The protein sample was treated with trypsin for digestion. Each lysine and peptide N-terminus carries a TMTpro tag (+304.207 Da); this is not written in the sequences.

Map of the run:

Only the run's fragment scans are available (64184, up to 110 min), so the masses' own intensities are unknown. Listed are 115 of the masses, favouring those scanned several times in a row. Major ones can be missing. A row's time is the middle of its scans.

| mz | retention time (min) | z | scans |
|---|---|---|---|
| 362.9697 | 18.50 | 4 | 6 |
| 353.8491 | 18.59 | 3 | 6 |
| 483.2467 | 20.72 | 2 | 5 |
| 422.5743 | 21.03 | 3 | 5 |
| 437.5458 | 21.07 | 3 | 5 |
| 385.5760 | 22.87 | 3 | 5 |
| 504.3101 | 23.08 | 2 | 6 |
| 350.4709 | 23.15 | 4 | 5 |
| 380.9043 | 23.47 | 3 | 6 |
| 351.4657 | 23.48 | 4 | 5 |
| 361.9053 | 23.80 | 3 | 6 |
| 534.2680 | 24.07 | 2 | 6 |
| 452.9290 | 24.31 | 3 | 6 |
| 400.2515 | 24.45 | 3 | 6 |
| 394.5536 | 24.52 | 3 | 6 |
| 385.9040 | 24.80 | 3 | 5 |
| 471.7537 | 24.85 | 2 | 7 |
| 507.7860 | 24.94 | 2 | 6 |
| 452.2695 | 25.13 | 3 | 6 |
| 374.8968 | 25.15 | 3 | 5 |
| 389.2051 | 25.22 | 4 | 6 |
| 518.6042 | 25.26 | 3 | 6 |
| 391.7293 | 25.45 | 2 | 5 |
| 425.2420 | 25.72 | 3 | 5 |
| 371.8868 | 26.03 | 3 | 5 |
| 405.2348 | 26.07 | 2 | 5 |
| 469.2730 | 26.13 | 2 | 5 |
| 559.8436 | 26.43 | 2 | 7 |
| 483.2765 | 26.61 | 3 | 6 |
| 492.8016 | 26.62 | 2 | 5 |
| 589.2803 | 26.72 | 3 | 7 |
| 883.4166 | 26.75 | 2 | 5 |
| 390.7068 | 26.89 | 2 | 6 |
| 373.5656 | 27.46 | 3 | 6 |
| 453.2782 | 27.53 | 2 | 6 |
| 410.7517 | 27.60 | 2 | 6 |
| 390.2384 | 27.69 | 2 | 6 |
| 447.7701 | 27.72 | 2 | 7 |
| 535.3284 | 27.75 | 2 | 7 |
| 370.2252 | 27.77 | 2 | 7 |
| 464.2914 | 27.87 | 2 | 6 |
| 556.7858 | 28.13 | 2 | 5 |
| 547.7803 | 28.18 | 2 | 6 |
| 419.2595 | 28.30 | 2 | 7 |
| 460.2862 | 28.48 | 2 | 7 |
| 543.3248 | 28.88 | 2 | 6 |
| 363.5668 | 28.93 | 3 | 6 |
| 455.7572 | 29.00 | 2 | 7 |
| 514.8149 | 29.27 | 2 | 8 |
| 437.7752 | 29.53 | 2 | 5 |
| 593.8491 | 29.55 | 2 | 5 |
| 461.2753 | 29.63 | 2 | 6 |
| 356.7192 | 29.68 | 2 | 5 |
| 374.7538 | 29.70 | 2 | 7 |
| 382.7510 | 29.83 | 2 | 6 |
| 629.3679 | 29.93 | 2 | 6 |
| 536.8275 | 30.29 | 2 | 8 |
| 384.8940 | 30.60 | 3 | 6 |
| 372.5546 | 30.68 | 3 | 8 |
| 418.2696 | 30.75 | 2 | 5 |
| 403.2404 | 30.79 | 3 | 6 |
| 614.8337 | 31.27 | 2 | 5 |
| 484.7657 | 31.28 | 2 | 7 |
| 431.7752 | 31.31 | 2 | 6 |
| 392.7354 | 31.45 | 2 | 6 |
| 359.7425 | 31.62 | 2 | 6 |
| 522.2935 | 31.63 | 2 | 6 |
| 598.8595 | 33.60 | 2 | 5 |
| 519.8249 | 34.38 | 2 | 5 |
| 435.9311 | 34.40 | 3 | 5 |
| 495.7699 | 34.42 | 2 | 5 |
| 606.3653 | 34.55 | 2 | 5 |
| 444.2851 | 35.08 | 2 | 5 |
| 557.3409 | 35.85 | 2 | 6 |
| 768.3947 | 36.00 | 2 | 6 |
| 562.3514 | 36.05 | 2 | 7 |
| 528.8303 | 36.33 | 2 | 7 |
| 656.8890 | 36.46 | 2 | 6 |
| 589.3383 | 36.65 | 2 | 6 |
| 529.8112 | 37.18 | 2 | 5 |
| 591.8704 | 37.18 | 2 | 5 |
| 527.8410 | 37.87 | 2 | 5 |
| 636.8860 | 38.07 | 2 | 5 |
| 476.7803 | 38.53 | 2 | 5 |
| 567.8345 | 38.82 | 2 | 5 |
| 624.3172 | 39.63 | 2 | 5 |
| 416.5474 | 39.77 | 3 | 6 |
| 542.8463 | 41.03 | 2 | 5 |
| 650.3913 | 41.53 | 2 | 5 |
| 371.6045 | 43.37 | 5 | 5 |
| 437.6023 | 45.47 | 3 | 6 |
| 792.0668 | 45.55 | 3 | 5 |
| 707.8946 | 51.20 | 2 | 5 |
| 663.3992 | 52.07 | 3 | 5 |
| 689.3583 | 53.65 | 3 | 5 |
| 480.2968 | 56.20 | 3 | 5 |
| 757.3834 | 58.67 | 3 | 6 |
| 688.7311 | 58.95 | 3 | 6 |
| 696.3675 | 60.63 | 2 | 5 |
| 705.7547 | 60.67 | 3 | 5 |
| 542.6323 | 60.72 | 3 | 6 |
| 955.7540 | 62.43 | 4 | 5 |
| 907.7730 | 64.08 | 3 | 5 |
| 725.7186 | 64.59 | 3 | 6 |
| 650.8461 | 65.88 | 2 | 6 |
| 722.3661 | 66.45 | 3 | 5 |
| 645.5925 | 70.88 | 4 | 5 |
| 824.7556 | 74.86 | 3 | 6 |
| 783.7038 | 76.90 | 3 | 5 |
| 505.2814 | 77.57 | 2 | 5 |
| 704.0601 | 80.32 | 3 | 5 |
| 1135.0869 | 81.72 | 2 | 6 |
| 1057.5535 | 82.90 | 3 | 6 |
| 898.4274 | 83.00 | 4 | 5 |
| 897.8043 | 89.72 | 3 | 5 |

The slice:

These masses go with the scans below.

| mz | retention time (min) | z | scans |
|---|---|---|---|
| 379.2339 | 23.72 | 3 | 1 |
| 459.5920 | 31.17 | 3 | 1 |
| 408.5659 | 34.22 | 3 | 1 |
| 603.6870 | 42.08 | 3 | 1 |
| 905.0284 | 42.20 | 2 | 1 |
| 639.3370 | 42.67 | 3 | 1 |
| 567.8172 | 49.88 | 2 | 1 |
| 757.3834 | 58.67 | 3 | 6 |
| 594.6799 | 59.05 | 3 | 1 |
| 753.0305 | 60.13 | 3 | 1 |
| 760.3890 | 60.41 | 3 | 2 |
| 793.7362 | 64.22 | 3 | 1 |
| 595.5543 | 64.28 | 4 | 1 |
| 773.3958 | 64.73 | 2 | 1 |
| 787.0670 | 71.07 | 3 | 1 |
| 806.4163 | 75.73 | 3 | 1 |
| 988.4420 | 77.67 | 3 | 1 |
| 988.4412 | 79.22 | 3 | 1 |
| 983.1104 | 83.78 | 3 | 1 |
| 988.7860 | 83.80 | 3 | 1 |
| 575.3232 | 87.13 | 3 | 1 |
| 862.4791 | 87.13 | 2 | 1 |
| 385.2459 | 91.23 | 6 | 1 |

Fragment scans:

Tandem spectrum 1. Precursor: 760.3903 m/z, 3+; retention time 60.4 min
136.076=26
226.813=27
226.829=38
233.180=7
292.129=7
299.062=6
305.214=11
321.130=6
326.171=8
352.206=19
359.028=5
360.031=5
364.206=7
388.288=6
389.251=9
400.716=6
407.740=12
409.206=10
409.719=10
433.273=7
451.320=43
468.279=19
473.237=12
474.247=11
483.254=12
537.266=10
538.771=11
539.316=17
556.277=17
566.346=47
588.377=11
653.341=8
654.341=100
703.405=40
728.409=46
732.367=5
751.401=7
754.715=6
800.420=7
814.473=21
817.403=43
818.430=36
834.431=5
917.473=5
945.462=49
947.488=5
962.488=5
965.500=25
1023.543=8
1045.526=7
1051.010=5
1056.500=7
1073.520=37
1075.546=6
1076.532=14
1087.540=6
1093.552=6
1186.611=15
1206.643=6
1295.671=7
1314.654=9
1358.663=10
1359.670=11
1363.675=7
Peaks accounted for: 451.32 -> y1 | 566.35 -> y2 | 703.41 -> y3 | 352.21 -> y3++ | 818.43 -> y4 | 409.72 -> y4++ | 965.50 -> y5 | 483.25 -> y5++ | 1093.55 -> y6 | 1206.64 -> y7 | 468.28 -> b1 | 539.32 -> b2 | 654.34 -> b3 | 817.40 -> b4 | 945.46 -> b5 | 1073.52 -> b6 | 1186.61 -> b7 | 1314.65 -> b8 | 800.42 -> y4-H2O | 400.72 -> y4-H2O++ | 947.49 -> y5-H2O | 474.25 -> y5-H2O++ | 1075.55 -> y6-H2O | 1076.53 -> y6-NH3 | 538.77 -> y6-NH3++ | 1056.50 -> b6-NH3 | 917.47 -> a5 | 1045.53 -> a6 | 754.72 -> prec-NH3+++ | 292.13 -> internal-YQ | 136.08 -> Y immonium | 305.21 -> cleaved tag
Possible peptides:
1. YADYQQIQFN(deam)HDK (0.99)

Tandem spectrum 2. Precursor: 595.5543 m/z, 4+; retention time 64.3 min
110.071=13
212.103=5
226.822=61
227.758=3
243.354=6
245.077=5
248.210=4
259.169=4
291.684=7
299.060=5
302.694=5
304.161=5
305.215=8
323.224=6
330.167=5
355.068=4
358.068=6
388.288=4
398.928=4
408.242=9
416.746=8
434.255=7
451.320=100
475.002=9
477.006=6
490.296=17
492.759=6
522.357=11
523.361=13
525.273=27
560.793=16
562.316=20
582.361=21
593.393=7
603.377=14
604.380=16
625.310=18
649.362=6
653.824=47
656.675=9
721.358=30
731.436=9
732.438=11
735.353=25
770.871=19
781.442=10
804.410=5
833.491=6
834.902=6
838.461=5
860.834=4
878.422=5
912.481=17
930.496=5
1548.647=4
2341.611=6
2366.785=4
Peaks accounted for: 451.32 -> y1 | 582.36 -> y2 | 291.68 -> y2++ | 434.26 -> b1 | 781.44 -> b4 | 912.48 -> b5 | 525.27 -> b6++ | 560.79 -> b7++ | 625.31 -> b8++ | 653.82 -> b9++ | 735.35 -> b10++ | 770.87 -> b11++ | 834.90 -> b13++ | 110.07 -> H immonium | 305.22 -> cleaved tag
Possible peptides:
1. ELAYMHAEGYAAGEMK (0.99)

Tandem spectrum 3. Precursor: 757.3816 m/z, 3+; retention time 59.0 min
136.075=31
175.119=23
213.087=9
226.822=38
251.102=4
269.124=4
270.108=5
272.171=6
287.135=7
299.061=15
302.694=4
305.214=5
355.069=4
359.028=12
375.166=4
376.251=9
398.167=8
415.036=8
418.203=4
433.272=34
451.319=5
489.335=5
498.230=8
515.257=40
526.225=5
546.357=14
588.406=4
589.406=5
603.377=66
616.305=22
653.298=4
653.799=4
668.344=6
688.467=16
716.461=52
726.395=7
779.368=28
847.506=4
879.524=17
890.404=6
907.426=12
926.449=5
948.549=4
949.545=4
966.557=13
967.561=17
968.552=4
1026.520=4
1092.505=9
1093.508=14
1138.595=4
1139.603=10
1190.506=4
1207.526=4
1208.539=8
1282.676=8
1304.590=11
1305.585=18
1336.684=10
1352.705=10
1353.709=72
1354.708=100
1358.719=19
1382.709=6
Peaks accounted for: 175.12 -> y1 | 418.20 -> y3 | 515.26 -> y4 | 616.31 -> y5 | 779.37 -> y6 | 907.43 -> y7 | 1092.51 -> y9 | 1207.53 -> y10 | 1304.59 -> y11 | 433.27 -> b1 | 546.36 -> b2 | 603.38 -> b3 | 716.46 -> b4 | 879.52 -> b5 | 966.56 -> b6 | 498.23 -> y4-NH3 | 890.40 -> y7-NH3 | 1190.51 -> y10-NH3 | 948.55 -> b6-H2O | 688.47 -> a4 | 213.09 -> internal-PN(deam) | 251.10 -> internal-YS | 270.11 -> internal-PN(deam)G | 398.17 -> internal-PN(deam)GQ | 526.23 -> internal-PN(deam)GQQ | 136.08 -> Y immonium | 305.21 -> cleaved tag | 949.55 -> b6-H2O isotope
Possible peptides:
1. QIGIYSPN(deam)GQQYTPQDR (0.85)
2. QIGIYSPNGQ(deam)QYTPQDR (0.10)
Localization is not certain.

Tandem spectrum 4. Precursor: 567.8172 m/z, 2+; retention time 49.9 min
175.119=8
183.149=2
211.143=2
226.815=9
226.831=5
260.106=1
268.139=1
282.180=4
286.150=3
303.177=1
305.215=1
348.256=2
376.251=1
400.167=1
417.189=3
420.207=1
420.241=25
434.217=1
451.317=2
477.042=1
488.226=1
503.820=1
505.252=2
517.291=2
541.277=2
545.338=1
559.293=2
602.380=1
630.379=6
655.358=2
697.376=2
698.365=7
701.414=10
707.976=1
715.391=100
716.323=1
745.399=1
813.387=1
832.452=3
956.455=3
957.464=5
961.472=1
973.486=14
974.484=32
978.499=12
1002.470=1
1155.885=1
Peaks accounted for: 175.12 -> y1 | 303.18 -> y2 | 434.22 -> y3 | 505.25 -> y4 | 715.39 -> y6 | 420.24 -> b1 | 517.29 -> b2 | 630.38 -> b3 | 701.41 -> b4 | 832.45 -> b5 | 286.15 -> y2-NH3 | 417.19 -> y3-NH3 | 488.23 -> y4-NH3 | 698.37 -> y6-NH3 | 602.38 -> a3 | 183.15 -> internal-PL-CO | 211.14 -> internal-PL | 260.11 -> internal-MQ | 282.18 -> internal-PLA | 541.28 -> internal-PLAMQ | 305.22 -> cleaved tag
Possible peptides:
1. DPLAMQR (0.99)

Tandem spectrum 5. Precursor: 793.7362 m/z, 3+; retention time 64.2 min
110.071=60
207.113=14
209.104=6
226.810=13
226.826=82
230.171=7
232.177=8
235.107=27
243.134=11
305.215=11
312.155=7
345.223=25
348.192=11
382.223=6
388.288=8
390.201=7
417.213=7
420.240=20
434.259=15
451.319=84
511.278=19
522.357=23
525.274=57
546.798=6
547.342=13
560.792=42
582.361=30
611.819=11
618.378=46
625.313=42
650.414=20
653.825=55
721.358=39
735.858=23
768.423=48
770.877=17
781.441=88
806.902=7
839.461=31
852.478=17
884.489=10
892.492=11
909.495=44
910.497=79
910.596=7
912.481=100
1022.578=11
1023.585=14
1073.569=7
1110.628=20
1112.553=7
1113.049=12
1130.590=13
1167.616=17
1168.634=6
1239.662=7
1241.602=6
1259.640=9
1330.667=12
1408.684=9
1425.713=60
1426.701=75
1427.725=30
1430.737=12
Same neutral mass as scan 2, in a different charge state and at about the same time. The peaks in common include scan 2's b5, b6++, b7++, b8++, b9++, b11++, y1 and y2.
Peaks accounted for: 451.32 -> y1 | 582.36 -> y2 | 768.42 -> y4 | 839.46 -> y5 | 420.24 -> y5++ | 910.50 -> y6 | 1073.57 -> y7 | 1130.59 -> y8 | 1259.64 -> y9 | 1330.67 -> y10 | 434.26 -> b1 | 547.34 -> b2 | 618.38 -> b3 | 781.44 -> b4 | 912.48 -> b5 | 525.27 -> b6++ | 560.79 -> b7++ | 625.31 -> b8++ | 653.83 -> b9++ | 770.88 -> b11++ | 892.49 -> y6-H2O | 1241.60 -> y9-H2O | 884.49 -> a5 | 207.11 -> internal-AY-CO | 209.10 -> internal-HA | 235.11 -> internal-AY | 348.19 -> internal-LAY | 110.07 -> H immonium | 305.22 -> cleaved tag
Possible peptides:
1. ELAYMHAEGYAAGEMK (0.99)

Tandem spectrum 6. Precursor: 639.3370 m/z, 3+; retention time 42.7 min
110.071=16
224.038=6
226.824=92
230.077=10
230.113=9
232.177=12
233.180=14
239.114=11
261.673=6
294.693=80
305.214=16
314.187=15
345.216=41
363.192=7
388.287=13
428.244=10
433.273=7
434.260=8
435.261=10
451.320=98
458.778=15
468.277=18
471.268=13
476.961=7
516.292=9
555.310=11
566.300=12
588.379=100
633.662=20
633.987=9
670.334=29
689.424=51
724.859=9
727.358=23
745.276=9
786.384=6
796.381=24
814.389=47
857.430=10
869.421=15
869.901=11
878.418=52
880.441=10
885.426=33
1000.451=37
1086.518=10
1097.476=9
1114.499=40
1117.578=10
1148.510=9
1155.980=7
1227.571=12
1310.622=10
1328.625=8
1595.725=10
Peaks accounted for: 451.32 -> y1 | 588.38 -> y2 | 294.69 -> y2++ | 689.42 -> y3 | 345.22 -> y3++ | 458.78 -> y5++ | 516.29 -> y6++ | 724.86 -> y11++ | 468.28 -> b1 | 555.31 -> b2 | 670.33 -> b3 | 727.36 -> b4 | 814.39 -> b5 | 885.43 -> b6 | 1000.45 -> b7 | 1114.50 -> b8 | 1227.57 -> b9 | 1328.63 -> b10 | 796.38 -> b5-H2O | 1097.48 -> b8-NH3 | 1310.62 -> b10-H2O | 857.43 -> a6 | 633.66 -> prec-NH3+++ | 230.08 -> internal-N(deam)N | 239.11 -> internal-TH | 110.07 -> H immonium | 305.21 -> cleaved tag
Possible peptides:
1. YSDGSAN(deam)NLTHK (0.98)

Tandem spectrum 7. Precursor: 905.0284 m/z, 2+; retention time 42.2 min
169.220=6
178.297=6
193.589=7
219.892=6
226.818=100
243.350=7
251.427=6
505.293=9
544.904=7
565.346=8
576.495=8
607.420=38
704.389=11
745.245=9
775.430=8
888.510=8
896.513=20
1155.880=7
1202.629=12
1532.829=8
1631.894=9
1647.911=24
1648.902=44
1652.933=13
Peaks accounted for: 607.42 -> y2 | 505.29 -> b2 | 704.39 -> b4 | 775.43 -> b5 | 888.51 -> b6 | 1202.63 -> b9 | 896.51 -> prec-NH3++
Possible peptides:
1. AEQAALQADKR (0.99)

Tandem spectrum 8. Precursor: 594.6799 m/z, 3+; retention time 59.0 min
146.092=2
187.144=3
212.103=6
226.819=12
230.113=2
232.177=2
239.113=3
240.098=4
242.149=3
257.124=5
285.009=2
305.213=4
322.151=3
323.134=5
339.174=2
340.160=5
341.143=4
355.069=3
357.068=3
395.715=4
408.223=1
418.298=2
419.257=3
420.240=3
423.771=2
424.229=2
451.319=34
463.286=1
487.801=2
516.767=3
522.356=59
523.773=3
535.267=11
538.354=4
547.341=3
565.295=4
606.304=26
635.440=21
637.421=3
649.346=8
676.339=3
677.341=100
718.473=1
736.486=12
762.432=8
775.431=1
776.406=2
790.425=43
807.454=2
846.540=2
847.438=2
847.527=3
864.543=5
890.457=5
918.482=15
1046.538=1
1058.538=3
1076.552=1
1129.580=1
Peaks accounted for: 451.32 -> y1 | 522.36 -> y2 | 635.44 -> y3 | 736.49 -> y4 | 864.54 -> y5 | 420.24 -> b1 | 535.27 -> b2 | 606.30 -> b3 | 677.34 -> b4 | 790.43 -> b5 | 918.48 -> b6 | 1046.54 -> b7 | 718.47 -> y4-H2O | 846.54 -> y5-H2O | 847.53 -> y5-NH3 | 423.77 -> y5-H2O++ | 487.80 -> y6-H2O++ | 1129.58 -> b8-H2O | 649.35 -> a4 | 762.43 -> a5 | 212.10 -> internal-QT-H2O | 230.11 -> internal-QT | 242.15 -> internal-IQ | 257.12 -> internal-QQ | 305.21 -> cleaved tag
Possible peptides:
1. DDAAIQQTLAK (0.99)

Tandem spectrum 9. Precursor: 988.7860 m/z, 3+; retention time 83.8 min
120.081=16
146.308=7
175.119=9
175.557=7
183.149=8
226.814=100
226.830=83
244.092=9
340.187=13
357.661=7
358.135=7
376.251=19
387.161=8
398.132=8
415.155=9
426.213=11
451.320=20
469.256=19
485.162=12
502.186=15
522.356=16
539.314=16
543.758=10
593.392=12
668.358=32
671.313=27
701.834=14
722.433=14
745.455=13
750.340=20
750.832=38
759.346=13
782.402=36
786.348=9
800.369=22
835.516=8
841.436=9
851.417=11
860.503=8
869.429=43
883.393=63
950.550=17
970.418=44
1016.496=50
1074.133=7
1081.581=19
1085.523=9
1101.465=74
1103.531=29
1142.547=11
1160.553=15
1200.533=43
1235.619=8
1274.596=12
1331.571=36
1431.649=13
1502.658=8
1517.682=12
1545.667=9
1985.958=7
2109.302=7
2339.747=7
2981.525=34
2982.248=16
Peaks accounted for: 175.12 -> y1 | 469.26 -> y3 | 671.31 -> y5 | 786.35 -> y6 | 883.39 -> y7 | 970.42 -> y8 | 1101.47 -> y9 | 1200.53 -> y10 | 376.25 -> b1 | 539.31 -> b2 | 668.36 -> b3 | 782.40 -> b4 | 869.43 -> b5 | 1016.50 -> b6 | 1103.53 -> b7 | 1160.55 -> b8 | 1274.60 -> b9 | 1517.68 -> b11 | 851.42 -> b5-H2O | 1085.52 -> b7-H2O | 1142.55 -> b8-H2O | 841.44 -> a5 | 244.09 -> internal-EN | 358.14 -> internal-NQD | 387.16 -> internal-SGNQ | 415.16 -> internal-GNQD | 120.08 -> F immonium
Possible peptides:
1. AYENSFSGNQDVM(ox)VMSPDSDFFR selected as M+1 (0.90)

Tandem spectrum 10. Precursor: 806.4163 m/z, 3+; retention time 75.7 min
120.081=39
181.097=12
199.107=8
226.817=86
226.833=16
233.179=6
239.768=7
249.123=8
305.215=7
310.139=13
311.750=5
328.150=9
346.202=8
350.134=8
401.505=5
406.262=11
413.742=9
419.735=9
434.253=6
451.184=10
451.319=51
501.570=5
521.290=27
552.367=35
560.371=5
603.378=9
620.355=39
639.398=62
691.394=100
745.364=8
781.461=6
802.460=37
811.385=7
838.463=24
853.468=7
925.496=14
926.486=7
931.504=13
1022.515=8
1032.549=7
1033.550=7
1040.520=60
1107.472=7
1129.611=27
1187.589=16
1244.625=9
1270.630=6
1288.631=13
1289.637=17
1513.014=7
Peaks accounted for: 451.32 -> y1 | 552.37 -> y2 | 639.40 -> y3 | 802.46 -> y4 | 931.50 -> y5 | 1032.55 -> y6 | 1129.61 -> y7 | 406.26 -> b1 | 521.29 -> b2 | 620.36 -> b3 | 691.39 -> b4 | 838.46 -> b5 | 925.50 -> b6 | 1040.52 -> b7 | 1187.59 -> b8 | 1288.63 -> b9 | 1022.52 -> b7-H2O | 1270.63 -> b9-H2O | 181.10 -> internal-TP-H2O | 199.11 -> internal-TP | 249.12 -> internal-FT | 310.14 -> internal-PTE-H2O | 328.15 -> internal-PTE | 350.13 -> internal-FSD | 451.18 -> internal-SDFT | 120.08 -> F immonium | 305.22 -> cleaved tag | 1033.55 -> y6 isotope | 1289.64 -> b9 isotope
Possible peptides:
1. TN(deam)VAFSDFTPTEYSTK (0.99)

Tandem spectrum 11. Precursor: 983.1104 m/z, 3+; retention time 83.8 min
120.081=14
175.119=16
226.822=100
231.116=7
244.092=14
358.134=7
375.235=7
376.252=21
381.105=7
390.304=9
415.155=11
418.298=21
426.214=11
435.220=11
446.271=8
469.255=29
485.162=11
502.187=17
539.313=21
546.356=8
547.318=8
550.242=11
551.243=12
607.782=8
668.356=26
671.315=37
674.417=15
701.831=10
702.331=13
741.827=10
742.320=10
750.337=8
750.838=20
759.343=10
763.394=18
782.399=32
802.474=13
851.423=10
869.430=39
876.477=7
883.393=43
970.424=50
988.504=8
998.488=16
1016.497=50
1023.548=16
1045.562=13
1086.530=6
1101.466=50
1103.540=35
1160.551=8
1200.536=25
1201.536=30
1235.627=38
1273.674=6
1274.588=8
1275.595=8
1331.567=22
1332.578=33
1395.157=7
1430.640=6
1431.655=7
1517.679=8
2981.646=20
Peaks accounted for: 175.12 -> y1 | 469.26 -> y3 | 671.32 -> y5 | 883.39 -> y7 | 970.42 -> y8 | 1101.47 -> y9 | 1200.54 -> y10 | 1331.57 -> y11 | 1430.64 -> y12 | 376.25 -> b1 | 539.31 -> b2 | 668.36 -> b3 | 782.40 -> b4 | 869.43 -> b5 | 1016.50 -> b6 | 1103.54 -> b7 | 1160.55 -> b8 | 1274.59 -> b9 | 1517.68 -> b11 | 851.42 -> b5-H2O | 998.49 -> b6-H2O | 988.50 -> a6 | 231.12 -> internal-VM | 244.09 -> internal-EN | 358.13 -> internal-NQD | 415.16 -> internal-GNQD | 120.08 -> F immonium | 1201.54 -> y10 isotope | 1275.60 -> b9 isotope | 1332.58 -> y11 isotope | 1431.66 -> y12 isotope
Possible peptides:
1. AYENSFSGNQDVMVMSPDSDFFR (0.99)

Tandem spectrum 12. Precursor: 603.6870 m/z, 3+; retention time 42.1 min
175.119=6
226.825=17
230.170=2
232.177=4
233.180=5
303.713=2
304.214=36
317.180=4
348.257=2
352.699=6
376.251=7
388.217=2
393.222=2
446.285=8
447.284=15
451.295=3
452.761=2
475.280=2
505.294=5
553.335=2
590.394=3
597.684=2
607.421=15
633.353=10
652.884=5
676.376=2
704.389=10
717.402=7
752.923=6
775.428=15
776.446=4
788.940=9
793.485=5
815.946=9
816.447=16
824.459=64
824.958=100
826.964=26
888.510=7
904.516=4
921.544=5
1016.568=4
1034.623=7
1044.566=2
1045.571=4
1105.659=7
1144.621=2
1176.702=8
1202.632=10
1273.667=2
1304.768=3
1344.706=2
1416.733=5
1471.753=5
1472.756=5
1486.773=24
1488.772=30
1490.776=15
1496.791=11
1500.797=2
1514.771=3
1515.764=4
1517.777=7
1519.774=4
The same neutral mass as scan 7, in a different charge state and at about the same time. Shared peaks include scan 7's b2, b4, b5, b6, b9 and y2.
Peaks accounted for: 175.12 -> y1 | 607.42 -> y2 | 304.21 -> y2++ | 793.49 -> y4 | 921.54 -> y5 | 1034.62 -> y6 | 1105.66 -> y7 | 553.34 -> y7++ | 1176.70 -> y8 | 1304.77 -> y9 | 652.88 -> y9++ | 717.40 -> y10++ | 376.25 -> b1 | 505.29 -> b2 | 633.35 -> b3 | 704.39 -> b4 | 775.43 -> b5 | 888.51 -> b6 | 1016.57 -> b7 | 1202.63 -> b9 | 590.39 -> y2-NH3 | 904.52 -> y5-NH3 | 452.76 -> y5-NH3++ | 348.26 -> a1 | 597.68 -> prec-H2O+++
Possible peptides:
1. AEQAALQADKR (0.99)

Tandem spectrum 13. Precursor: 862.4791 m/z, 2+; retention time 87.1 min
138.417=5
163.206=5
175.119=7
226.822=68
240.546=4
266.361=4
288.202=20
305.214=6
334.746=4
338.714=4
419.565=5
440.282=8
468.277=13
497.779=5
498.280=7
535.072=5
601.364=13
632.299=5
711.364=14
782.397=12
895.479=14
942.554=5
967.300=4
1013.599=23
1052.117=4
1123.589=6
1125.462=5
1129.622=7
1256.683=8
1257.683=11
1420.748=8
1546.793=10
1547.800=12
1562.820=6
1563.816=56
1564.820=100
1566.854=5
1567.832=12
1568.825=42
Peaks accounted for: 175.12 -> y1 | 288.20 -> y2 | 601.36 -> y5 | 942.55 -> y8 | 1013.60 -> y9 | 1256.68 -> y11 | 468.28 -> b1 | 711.36 -> b3 | 782.40 -> b4 | 895.48 -> b5 | 1123.59 -> b7 | 440.28 -> a1 | 305.21 -> cleaved tag | 1257.68 -> y11 isotope
Possible peptides:
1. YQDALVELAELR (0.99)

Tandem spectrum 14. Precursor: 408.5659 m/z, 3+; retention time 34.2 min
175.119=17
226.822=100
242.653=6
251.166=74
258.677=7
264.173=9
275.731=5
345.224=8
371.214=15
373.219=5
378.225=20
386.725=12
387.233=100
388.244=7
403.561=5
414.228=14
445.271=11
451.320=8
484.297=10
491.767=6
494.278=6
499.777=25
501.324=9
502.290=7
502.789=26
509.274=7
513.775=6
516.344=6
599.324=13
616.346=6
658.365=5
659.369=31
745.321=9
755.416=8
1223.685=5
Peaks accounted for: 175.12 -> y1 | 388.24 -> y3 | 501.32 -> y4 | 251.17 -> y4++ | 616.35 -> y5 | 386.73 -> y7++ | 509.27 -> b2 | 371.21 -> y3-NH3 | 484.30 -> y4-NH3 | 242.65 -> y4-NH3++ | 599.32 -> y5-NH3 | 755.42 -> y7-NH3 | 445.27 -> b2-CH4SO | 659.37 -> b4-CH4SO | 387.23 -> prec-CH4SO+++ | 1223.69 -> prec
Possible peptides:
1. M(ox)GVDLGRR (0.99)

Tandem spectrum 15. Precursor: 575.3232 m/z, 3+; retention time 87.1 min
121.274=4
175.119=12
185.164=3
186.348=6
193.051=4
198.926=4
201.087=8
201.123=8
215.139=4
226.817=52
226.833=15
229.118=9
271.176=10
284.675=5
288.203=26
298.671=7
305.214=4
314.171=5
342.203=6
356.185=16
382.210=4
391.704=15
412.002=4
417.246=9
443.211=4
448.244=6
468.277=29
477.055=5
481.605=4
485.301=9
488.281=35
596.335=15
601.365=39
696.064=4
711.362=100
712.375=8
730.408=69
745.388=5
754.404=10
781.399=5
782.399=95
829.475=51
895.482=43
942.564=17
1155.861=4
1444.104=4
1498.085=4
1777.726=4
The same neutral mass as scan 13, in a different charge state and at about the same time. Recurring here: that scan's b1, b3, b4, b5, y1, y2, y5 and y8.
Peaks accounted for: 175.12 -> y1 | 288.20 -> y2 | 417.25 -> y3 | 488.28 -> y4 | 601.37 -> y5 | 730.41 -> y6 | 829.48 -> y7 | 942.56 -> y8 | 468.28 -> b1 | 596.34 -> b2 | 711.36 -> b3 | 782.40 -> b4 | 895.48 -> b5 | 271.18 -> y2-NH3 | 754.40 -> a4 | 201.09 -> internal-AE | 201.12 -> internal-VE-CO | 229.12 -> internal-VE | 314.17 -> internal-ELA | 342.20 -> internal-LVE | 443.21 -> internal-ELAE | 305.21 -> cleaved tag
Possible peptides:
1. YQDALVELAELR (0.99)

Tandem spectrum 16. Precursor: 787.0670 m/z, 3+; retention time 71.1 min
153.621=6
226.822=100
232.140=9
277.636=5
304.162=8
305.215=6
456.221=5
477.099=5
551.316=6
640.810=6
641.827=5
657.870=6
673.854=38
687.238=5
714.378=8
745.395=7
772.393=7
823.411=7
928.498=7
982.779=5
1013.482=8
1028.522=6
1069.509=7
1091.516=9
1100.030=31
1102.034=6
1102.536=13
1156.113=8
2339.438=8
Peaks accounted for: 304.16 -> y2 | 714.38 -> y6 | 928.50 -> y8 | 673.85 -> y11++ | 1013.48 -> b7 | 823.41 -> b12++ | 1028.52 -> b16++ | 305.22 -> cleaved tag
Possible peptides:
1. ASSFNSDFRDLTPIAEER (0.60)
2. none of these (0.40)

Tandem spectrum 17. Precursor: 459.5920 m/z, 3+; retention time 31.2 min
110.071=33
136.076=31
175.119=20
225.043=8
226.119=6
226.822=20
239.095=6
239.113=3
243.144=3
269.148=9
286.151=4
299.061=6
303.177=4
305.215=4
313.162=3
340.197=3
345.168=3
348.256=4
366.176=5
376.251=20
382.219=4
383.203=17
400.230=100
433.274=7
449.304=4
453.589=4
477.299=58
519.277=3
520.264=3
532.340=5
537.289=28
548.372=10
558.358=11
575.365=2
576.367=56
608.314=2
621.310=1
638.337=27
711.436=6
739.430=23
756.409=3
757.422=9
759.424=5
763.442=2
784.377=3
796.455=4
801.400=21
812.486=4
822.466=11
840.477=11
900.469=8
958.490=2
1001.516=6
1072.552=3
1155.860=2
Peaks accounted for: 175.12 -> y1 | 303.18 -> y2 | 400.23 -> y3 | 537.29 -> y4 | 269.15 -> y4++ | 638.34 -> y5 | 801.40 -> y6 | 900.47 -> y7 | 1001.52 -> y8 | 376.25 -> b1 | 477.30 -> b2 | 576.37 -> b3 | 739.43 -> b4 | 840.48 -> b5 | 286.15 -> y2-NH3 | 382.22 -> y3-H2O | 383.20 -> y3-NH3 | 519.28 -> y4-H2O | 520.26 -> y4-NH3 | 621.31 -> y5-NH3 | 784.38 -> y6-NH3 | 558.36 -> b3-H2O | 822.47 -> b5-H2O | 348.26 -> a1 | 449.30 -> a2 | 548.37 -> a3 | 711.44 -> a4 | 812.49 -> a5 | 453.59 -> prec-H2O+++ | 226.12 -> internal-PQ | 239.11 -> internal-TH | 110.07 -> H immonium | 136.08 -> Y immonium | 305.22 -> cleaved tag
Possible peptides:
1. ATVYTHPQR (0.99)

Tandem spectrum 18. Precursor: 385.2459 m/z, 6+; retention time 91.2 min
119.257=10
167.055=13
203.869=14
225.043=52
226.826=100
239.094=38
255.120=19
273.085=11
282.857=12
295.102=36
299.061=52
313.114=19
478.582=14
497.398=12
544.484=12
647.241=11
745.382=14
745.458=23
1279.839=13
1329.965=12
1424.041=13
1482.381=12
Peaks accounted for: no assignments
Possible peptides: unidentified

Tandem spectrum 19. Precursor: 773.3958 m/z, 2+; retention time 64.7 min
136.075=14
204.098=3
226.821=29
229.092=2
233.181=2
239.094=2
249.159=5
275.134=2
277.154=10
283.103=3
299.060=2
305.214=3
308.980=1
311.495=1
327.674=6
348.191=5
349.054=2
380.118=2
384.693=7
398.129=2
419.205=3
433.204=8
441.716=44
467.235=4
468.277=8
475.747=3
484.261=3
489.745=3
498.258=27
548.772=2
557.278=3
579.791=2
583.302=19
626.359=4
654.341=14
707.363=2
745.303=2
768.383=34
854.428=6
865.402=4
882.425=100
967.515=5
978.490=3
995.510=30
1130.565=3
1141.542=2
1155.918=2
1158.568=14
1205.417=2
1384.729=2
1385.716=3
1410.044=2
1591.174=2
Peaks accounted for: 204.10 -> y2 | 275.13 -> y3 | 468.28 -> b1 | 583.30 -> b2 | 654.34 -> b3 | 768.38 -> b4 | 882.43 -> b5 | 995.51 -> b6 | 1158.57 -> b7 | 865.40 -> b5-NH3 | 978.49 -> b6-NH3 | 1141.54 -> b7-NH3 | 854.43 -> a5 | 967.52 -> a6 | 229.09 -> internal-NN | 249.16 -> internal-IY-CO | 277.15 -> internal-IY | 348.19 -> internal-YLA | 136.08 -> Y immonium | 305.21 -> cleaved tag
Possible peptides:
1. YDANNIYLAAN (0.99)

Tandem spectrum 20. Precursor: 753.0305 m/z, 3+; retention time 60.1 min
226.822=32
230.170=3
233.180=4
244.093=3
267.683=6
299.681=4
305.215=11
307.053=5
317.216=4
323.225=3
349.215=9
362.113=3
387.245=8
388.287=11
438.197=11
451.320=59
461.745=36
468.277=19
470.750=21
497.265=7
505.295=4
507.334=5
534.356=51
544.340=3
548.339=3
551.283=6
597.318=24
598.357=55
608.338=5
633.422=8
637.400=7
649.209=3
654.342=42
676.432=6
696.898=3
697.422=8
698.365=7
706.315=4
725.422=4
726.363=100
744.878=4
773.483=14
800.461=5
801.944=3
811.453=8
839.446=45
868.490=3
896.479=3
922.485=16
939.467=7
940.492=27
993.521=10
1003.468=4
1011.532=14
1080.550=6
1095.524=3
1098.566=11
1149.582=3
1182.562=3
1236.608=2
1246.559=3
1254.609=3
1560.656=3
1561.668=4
Peaks accounted for: no assignments
Possible peptides: no reliable match

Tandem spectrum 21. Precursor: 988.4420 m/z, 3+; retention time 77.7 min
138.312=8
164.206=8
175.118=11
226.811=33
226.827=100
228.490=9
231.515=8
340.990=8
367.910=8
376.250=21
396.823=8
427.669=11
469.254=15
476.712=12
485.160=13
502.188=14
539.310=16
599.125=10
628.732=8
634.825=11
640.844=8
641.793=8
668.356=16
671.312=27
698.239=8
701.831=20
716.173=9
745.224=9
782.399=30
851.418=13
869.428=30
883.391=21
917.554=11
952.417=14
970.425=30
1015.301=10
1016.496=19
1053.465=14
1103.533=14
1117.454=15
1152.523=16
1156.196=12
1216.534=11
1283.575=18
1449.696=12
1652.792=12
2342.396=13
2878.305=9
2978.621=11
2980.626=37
Relative to scan 11, this peptide measures about 15.99 Da heavier. Recurring here: that scan's b5, b6, b7, y1, y3, y5, y7 and y8. Shifted by that mass: that scan's y9 to 1117.45, y10 to 1216.53.
Peaks accounted for: 175.12 -> y1 | 469.25 -> y3 | 671.31 -> y5 | 883.39 -> y7 | 970.43 -> y8 | 1117.45 -> y9 | 1216.53 -> y10 | 376.25 -> b1 | 539.31 -> b2 | 668.36 -> b3 | 782.40 -> b4 | 869.43 -> b5 | 1016.50 -> b6 | 1103.53 -> b7 | 952.42 -> y8-H2O | 476.71 -> y8-H2O++ | 1053.47 -> y9-CH4SO | 1152.52 -> y10-CH4SO | 1283.58 -> y11-CH4SO | 851.42 -> b5-H2O
Possible peptides:
1. AYENSFSGNQDVMVM(ox)SPDSDFFR (0.99)

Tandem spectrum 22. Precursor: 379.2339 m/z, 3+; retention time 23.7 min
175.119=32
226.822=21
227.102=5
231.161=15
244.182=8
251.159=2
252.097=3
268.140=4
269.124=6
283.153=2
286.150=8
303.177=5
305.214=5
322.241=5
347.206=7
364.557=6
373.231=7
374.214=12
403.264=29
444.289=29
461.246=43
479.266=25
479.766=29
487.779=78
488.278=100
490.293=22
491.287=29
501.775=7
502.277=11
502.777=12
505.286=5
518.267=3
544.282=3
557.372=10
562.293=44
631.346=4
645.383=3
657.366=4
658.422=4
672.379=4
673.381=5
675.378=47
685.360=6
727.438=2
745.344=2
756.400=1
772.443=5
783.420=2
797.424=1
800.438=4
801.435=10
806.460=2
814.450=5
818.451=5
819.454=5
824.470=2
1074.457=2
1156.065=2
Peaks accounted for: 175.12 -> y1 | 303.18 -> y2 | 374.21 -> y3 | 461.25 -> y4 | 562.29 -> y5 | 675.38 -> y6 | 231.16 -> b1++ | 286.15 -> y2-NH3 | 544.28 -> y5-H2O | 657.37 -> y6-H2O | 557.37 -> b2-NH3 | 658.42 -> b3-NH3 | 373.23 -> prec-H2O+++ | 305.21 -> cleaved tag
Possible peptides:
1. RITSAQR (0.99)

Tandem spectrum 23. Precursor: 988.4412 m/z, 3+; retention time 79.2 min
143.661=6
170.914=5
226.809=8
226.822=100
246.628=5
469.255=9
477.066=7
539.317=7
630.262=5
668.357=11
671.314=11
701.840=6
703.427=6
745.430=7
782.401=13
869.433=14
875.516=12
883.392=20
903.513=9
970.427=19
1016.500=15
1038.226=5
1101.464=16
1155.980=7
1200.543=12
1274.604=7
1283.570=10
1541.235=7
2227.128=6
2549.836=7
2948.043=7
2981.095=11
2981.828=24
The same precursor as scan 21, but 2 min later. A modification may sit on another residue here, which would move the fragments between the two sites. Recurring here: that scan's b3, b4, b5, b6, y3, y5, y7 and y8.
Peaks accounted for: 469.26 -> y3 | 671.31 -> y5 | 883.39 -> y7 | 970.43 -> y8 | 1101.46 -> y9 | 1200.54 -> y10 | 539.32 -> b2 | 668.36 -> b3 | 782.40 -> b4 | 869.43 -> b5 | 1016.50 -> b6 | 1274.60 -> b9 | 1283.57 -> y11-CH4SO
Possible peptides:
1. AYENSFSGNQDVM(ox)VMSPDSDFFR (0.99)

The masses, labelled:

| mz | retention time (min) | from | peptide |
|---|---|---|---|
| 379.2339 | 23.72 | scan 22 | RITSAQR |
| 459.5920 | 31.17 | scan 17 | ATVYTHPQR |
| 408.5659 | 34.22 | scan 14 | M(ox)GVDLGRR |
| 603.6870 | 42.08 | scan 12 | AEQAALQADKR |
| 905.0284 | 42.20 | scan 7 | AEQAALQADKR |
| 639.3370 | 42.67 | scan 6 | YSDGSAN(deam)NLTHK |
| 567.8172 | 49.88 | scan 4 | DPLAMQR |
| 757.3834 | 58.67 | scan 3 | QIGIYSPN(deam)GQQYTPQDR (site uncertain) |
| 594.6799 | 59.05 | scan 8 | DDAAIQQTLAK |
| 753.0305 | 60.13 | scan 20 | unknown |
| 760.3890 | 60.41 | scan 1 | YADYQQIQFN(deam)HDK |
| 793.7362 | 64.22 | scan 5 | ELAYMHAEGYAAGEMK |
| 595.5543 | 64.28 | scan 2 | ELAYMHAEGYAAGEMK |
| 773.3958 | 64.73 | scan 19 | YDANNIYLAAN |
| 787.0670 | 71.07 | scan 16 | ASSFNSDFRDLTPIAEER (uncertain) |
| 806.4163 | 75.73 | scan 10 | TN(deam)VAFSDFTPTEYSTK |
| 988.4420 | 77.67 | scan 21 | AYENSFSGNQDVMVM(ox)SPDSDFFR |
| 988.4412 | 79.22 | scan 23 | AYENSFSGNQDVM(ox)VMSPDSDFFR |
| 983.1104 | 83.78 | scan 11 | AYENSFSGNQDVMVMSPDSDFFR |
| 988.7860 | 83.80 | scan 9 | AYENSFSGNQDVM(ox)VMSPDSDFFR selected as M+1 |
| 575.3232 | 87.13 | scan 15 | YQDALVELAELR |
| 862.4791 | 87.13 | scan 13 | YQDALVELAELR |
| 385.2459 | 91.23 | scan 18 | unknown |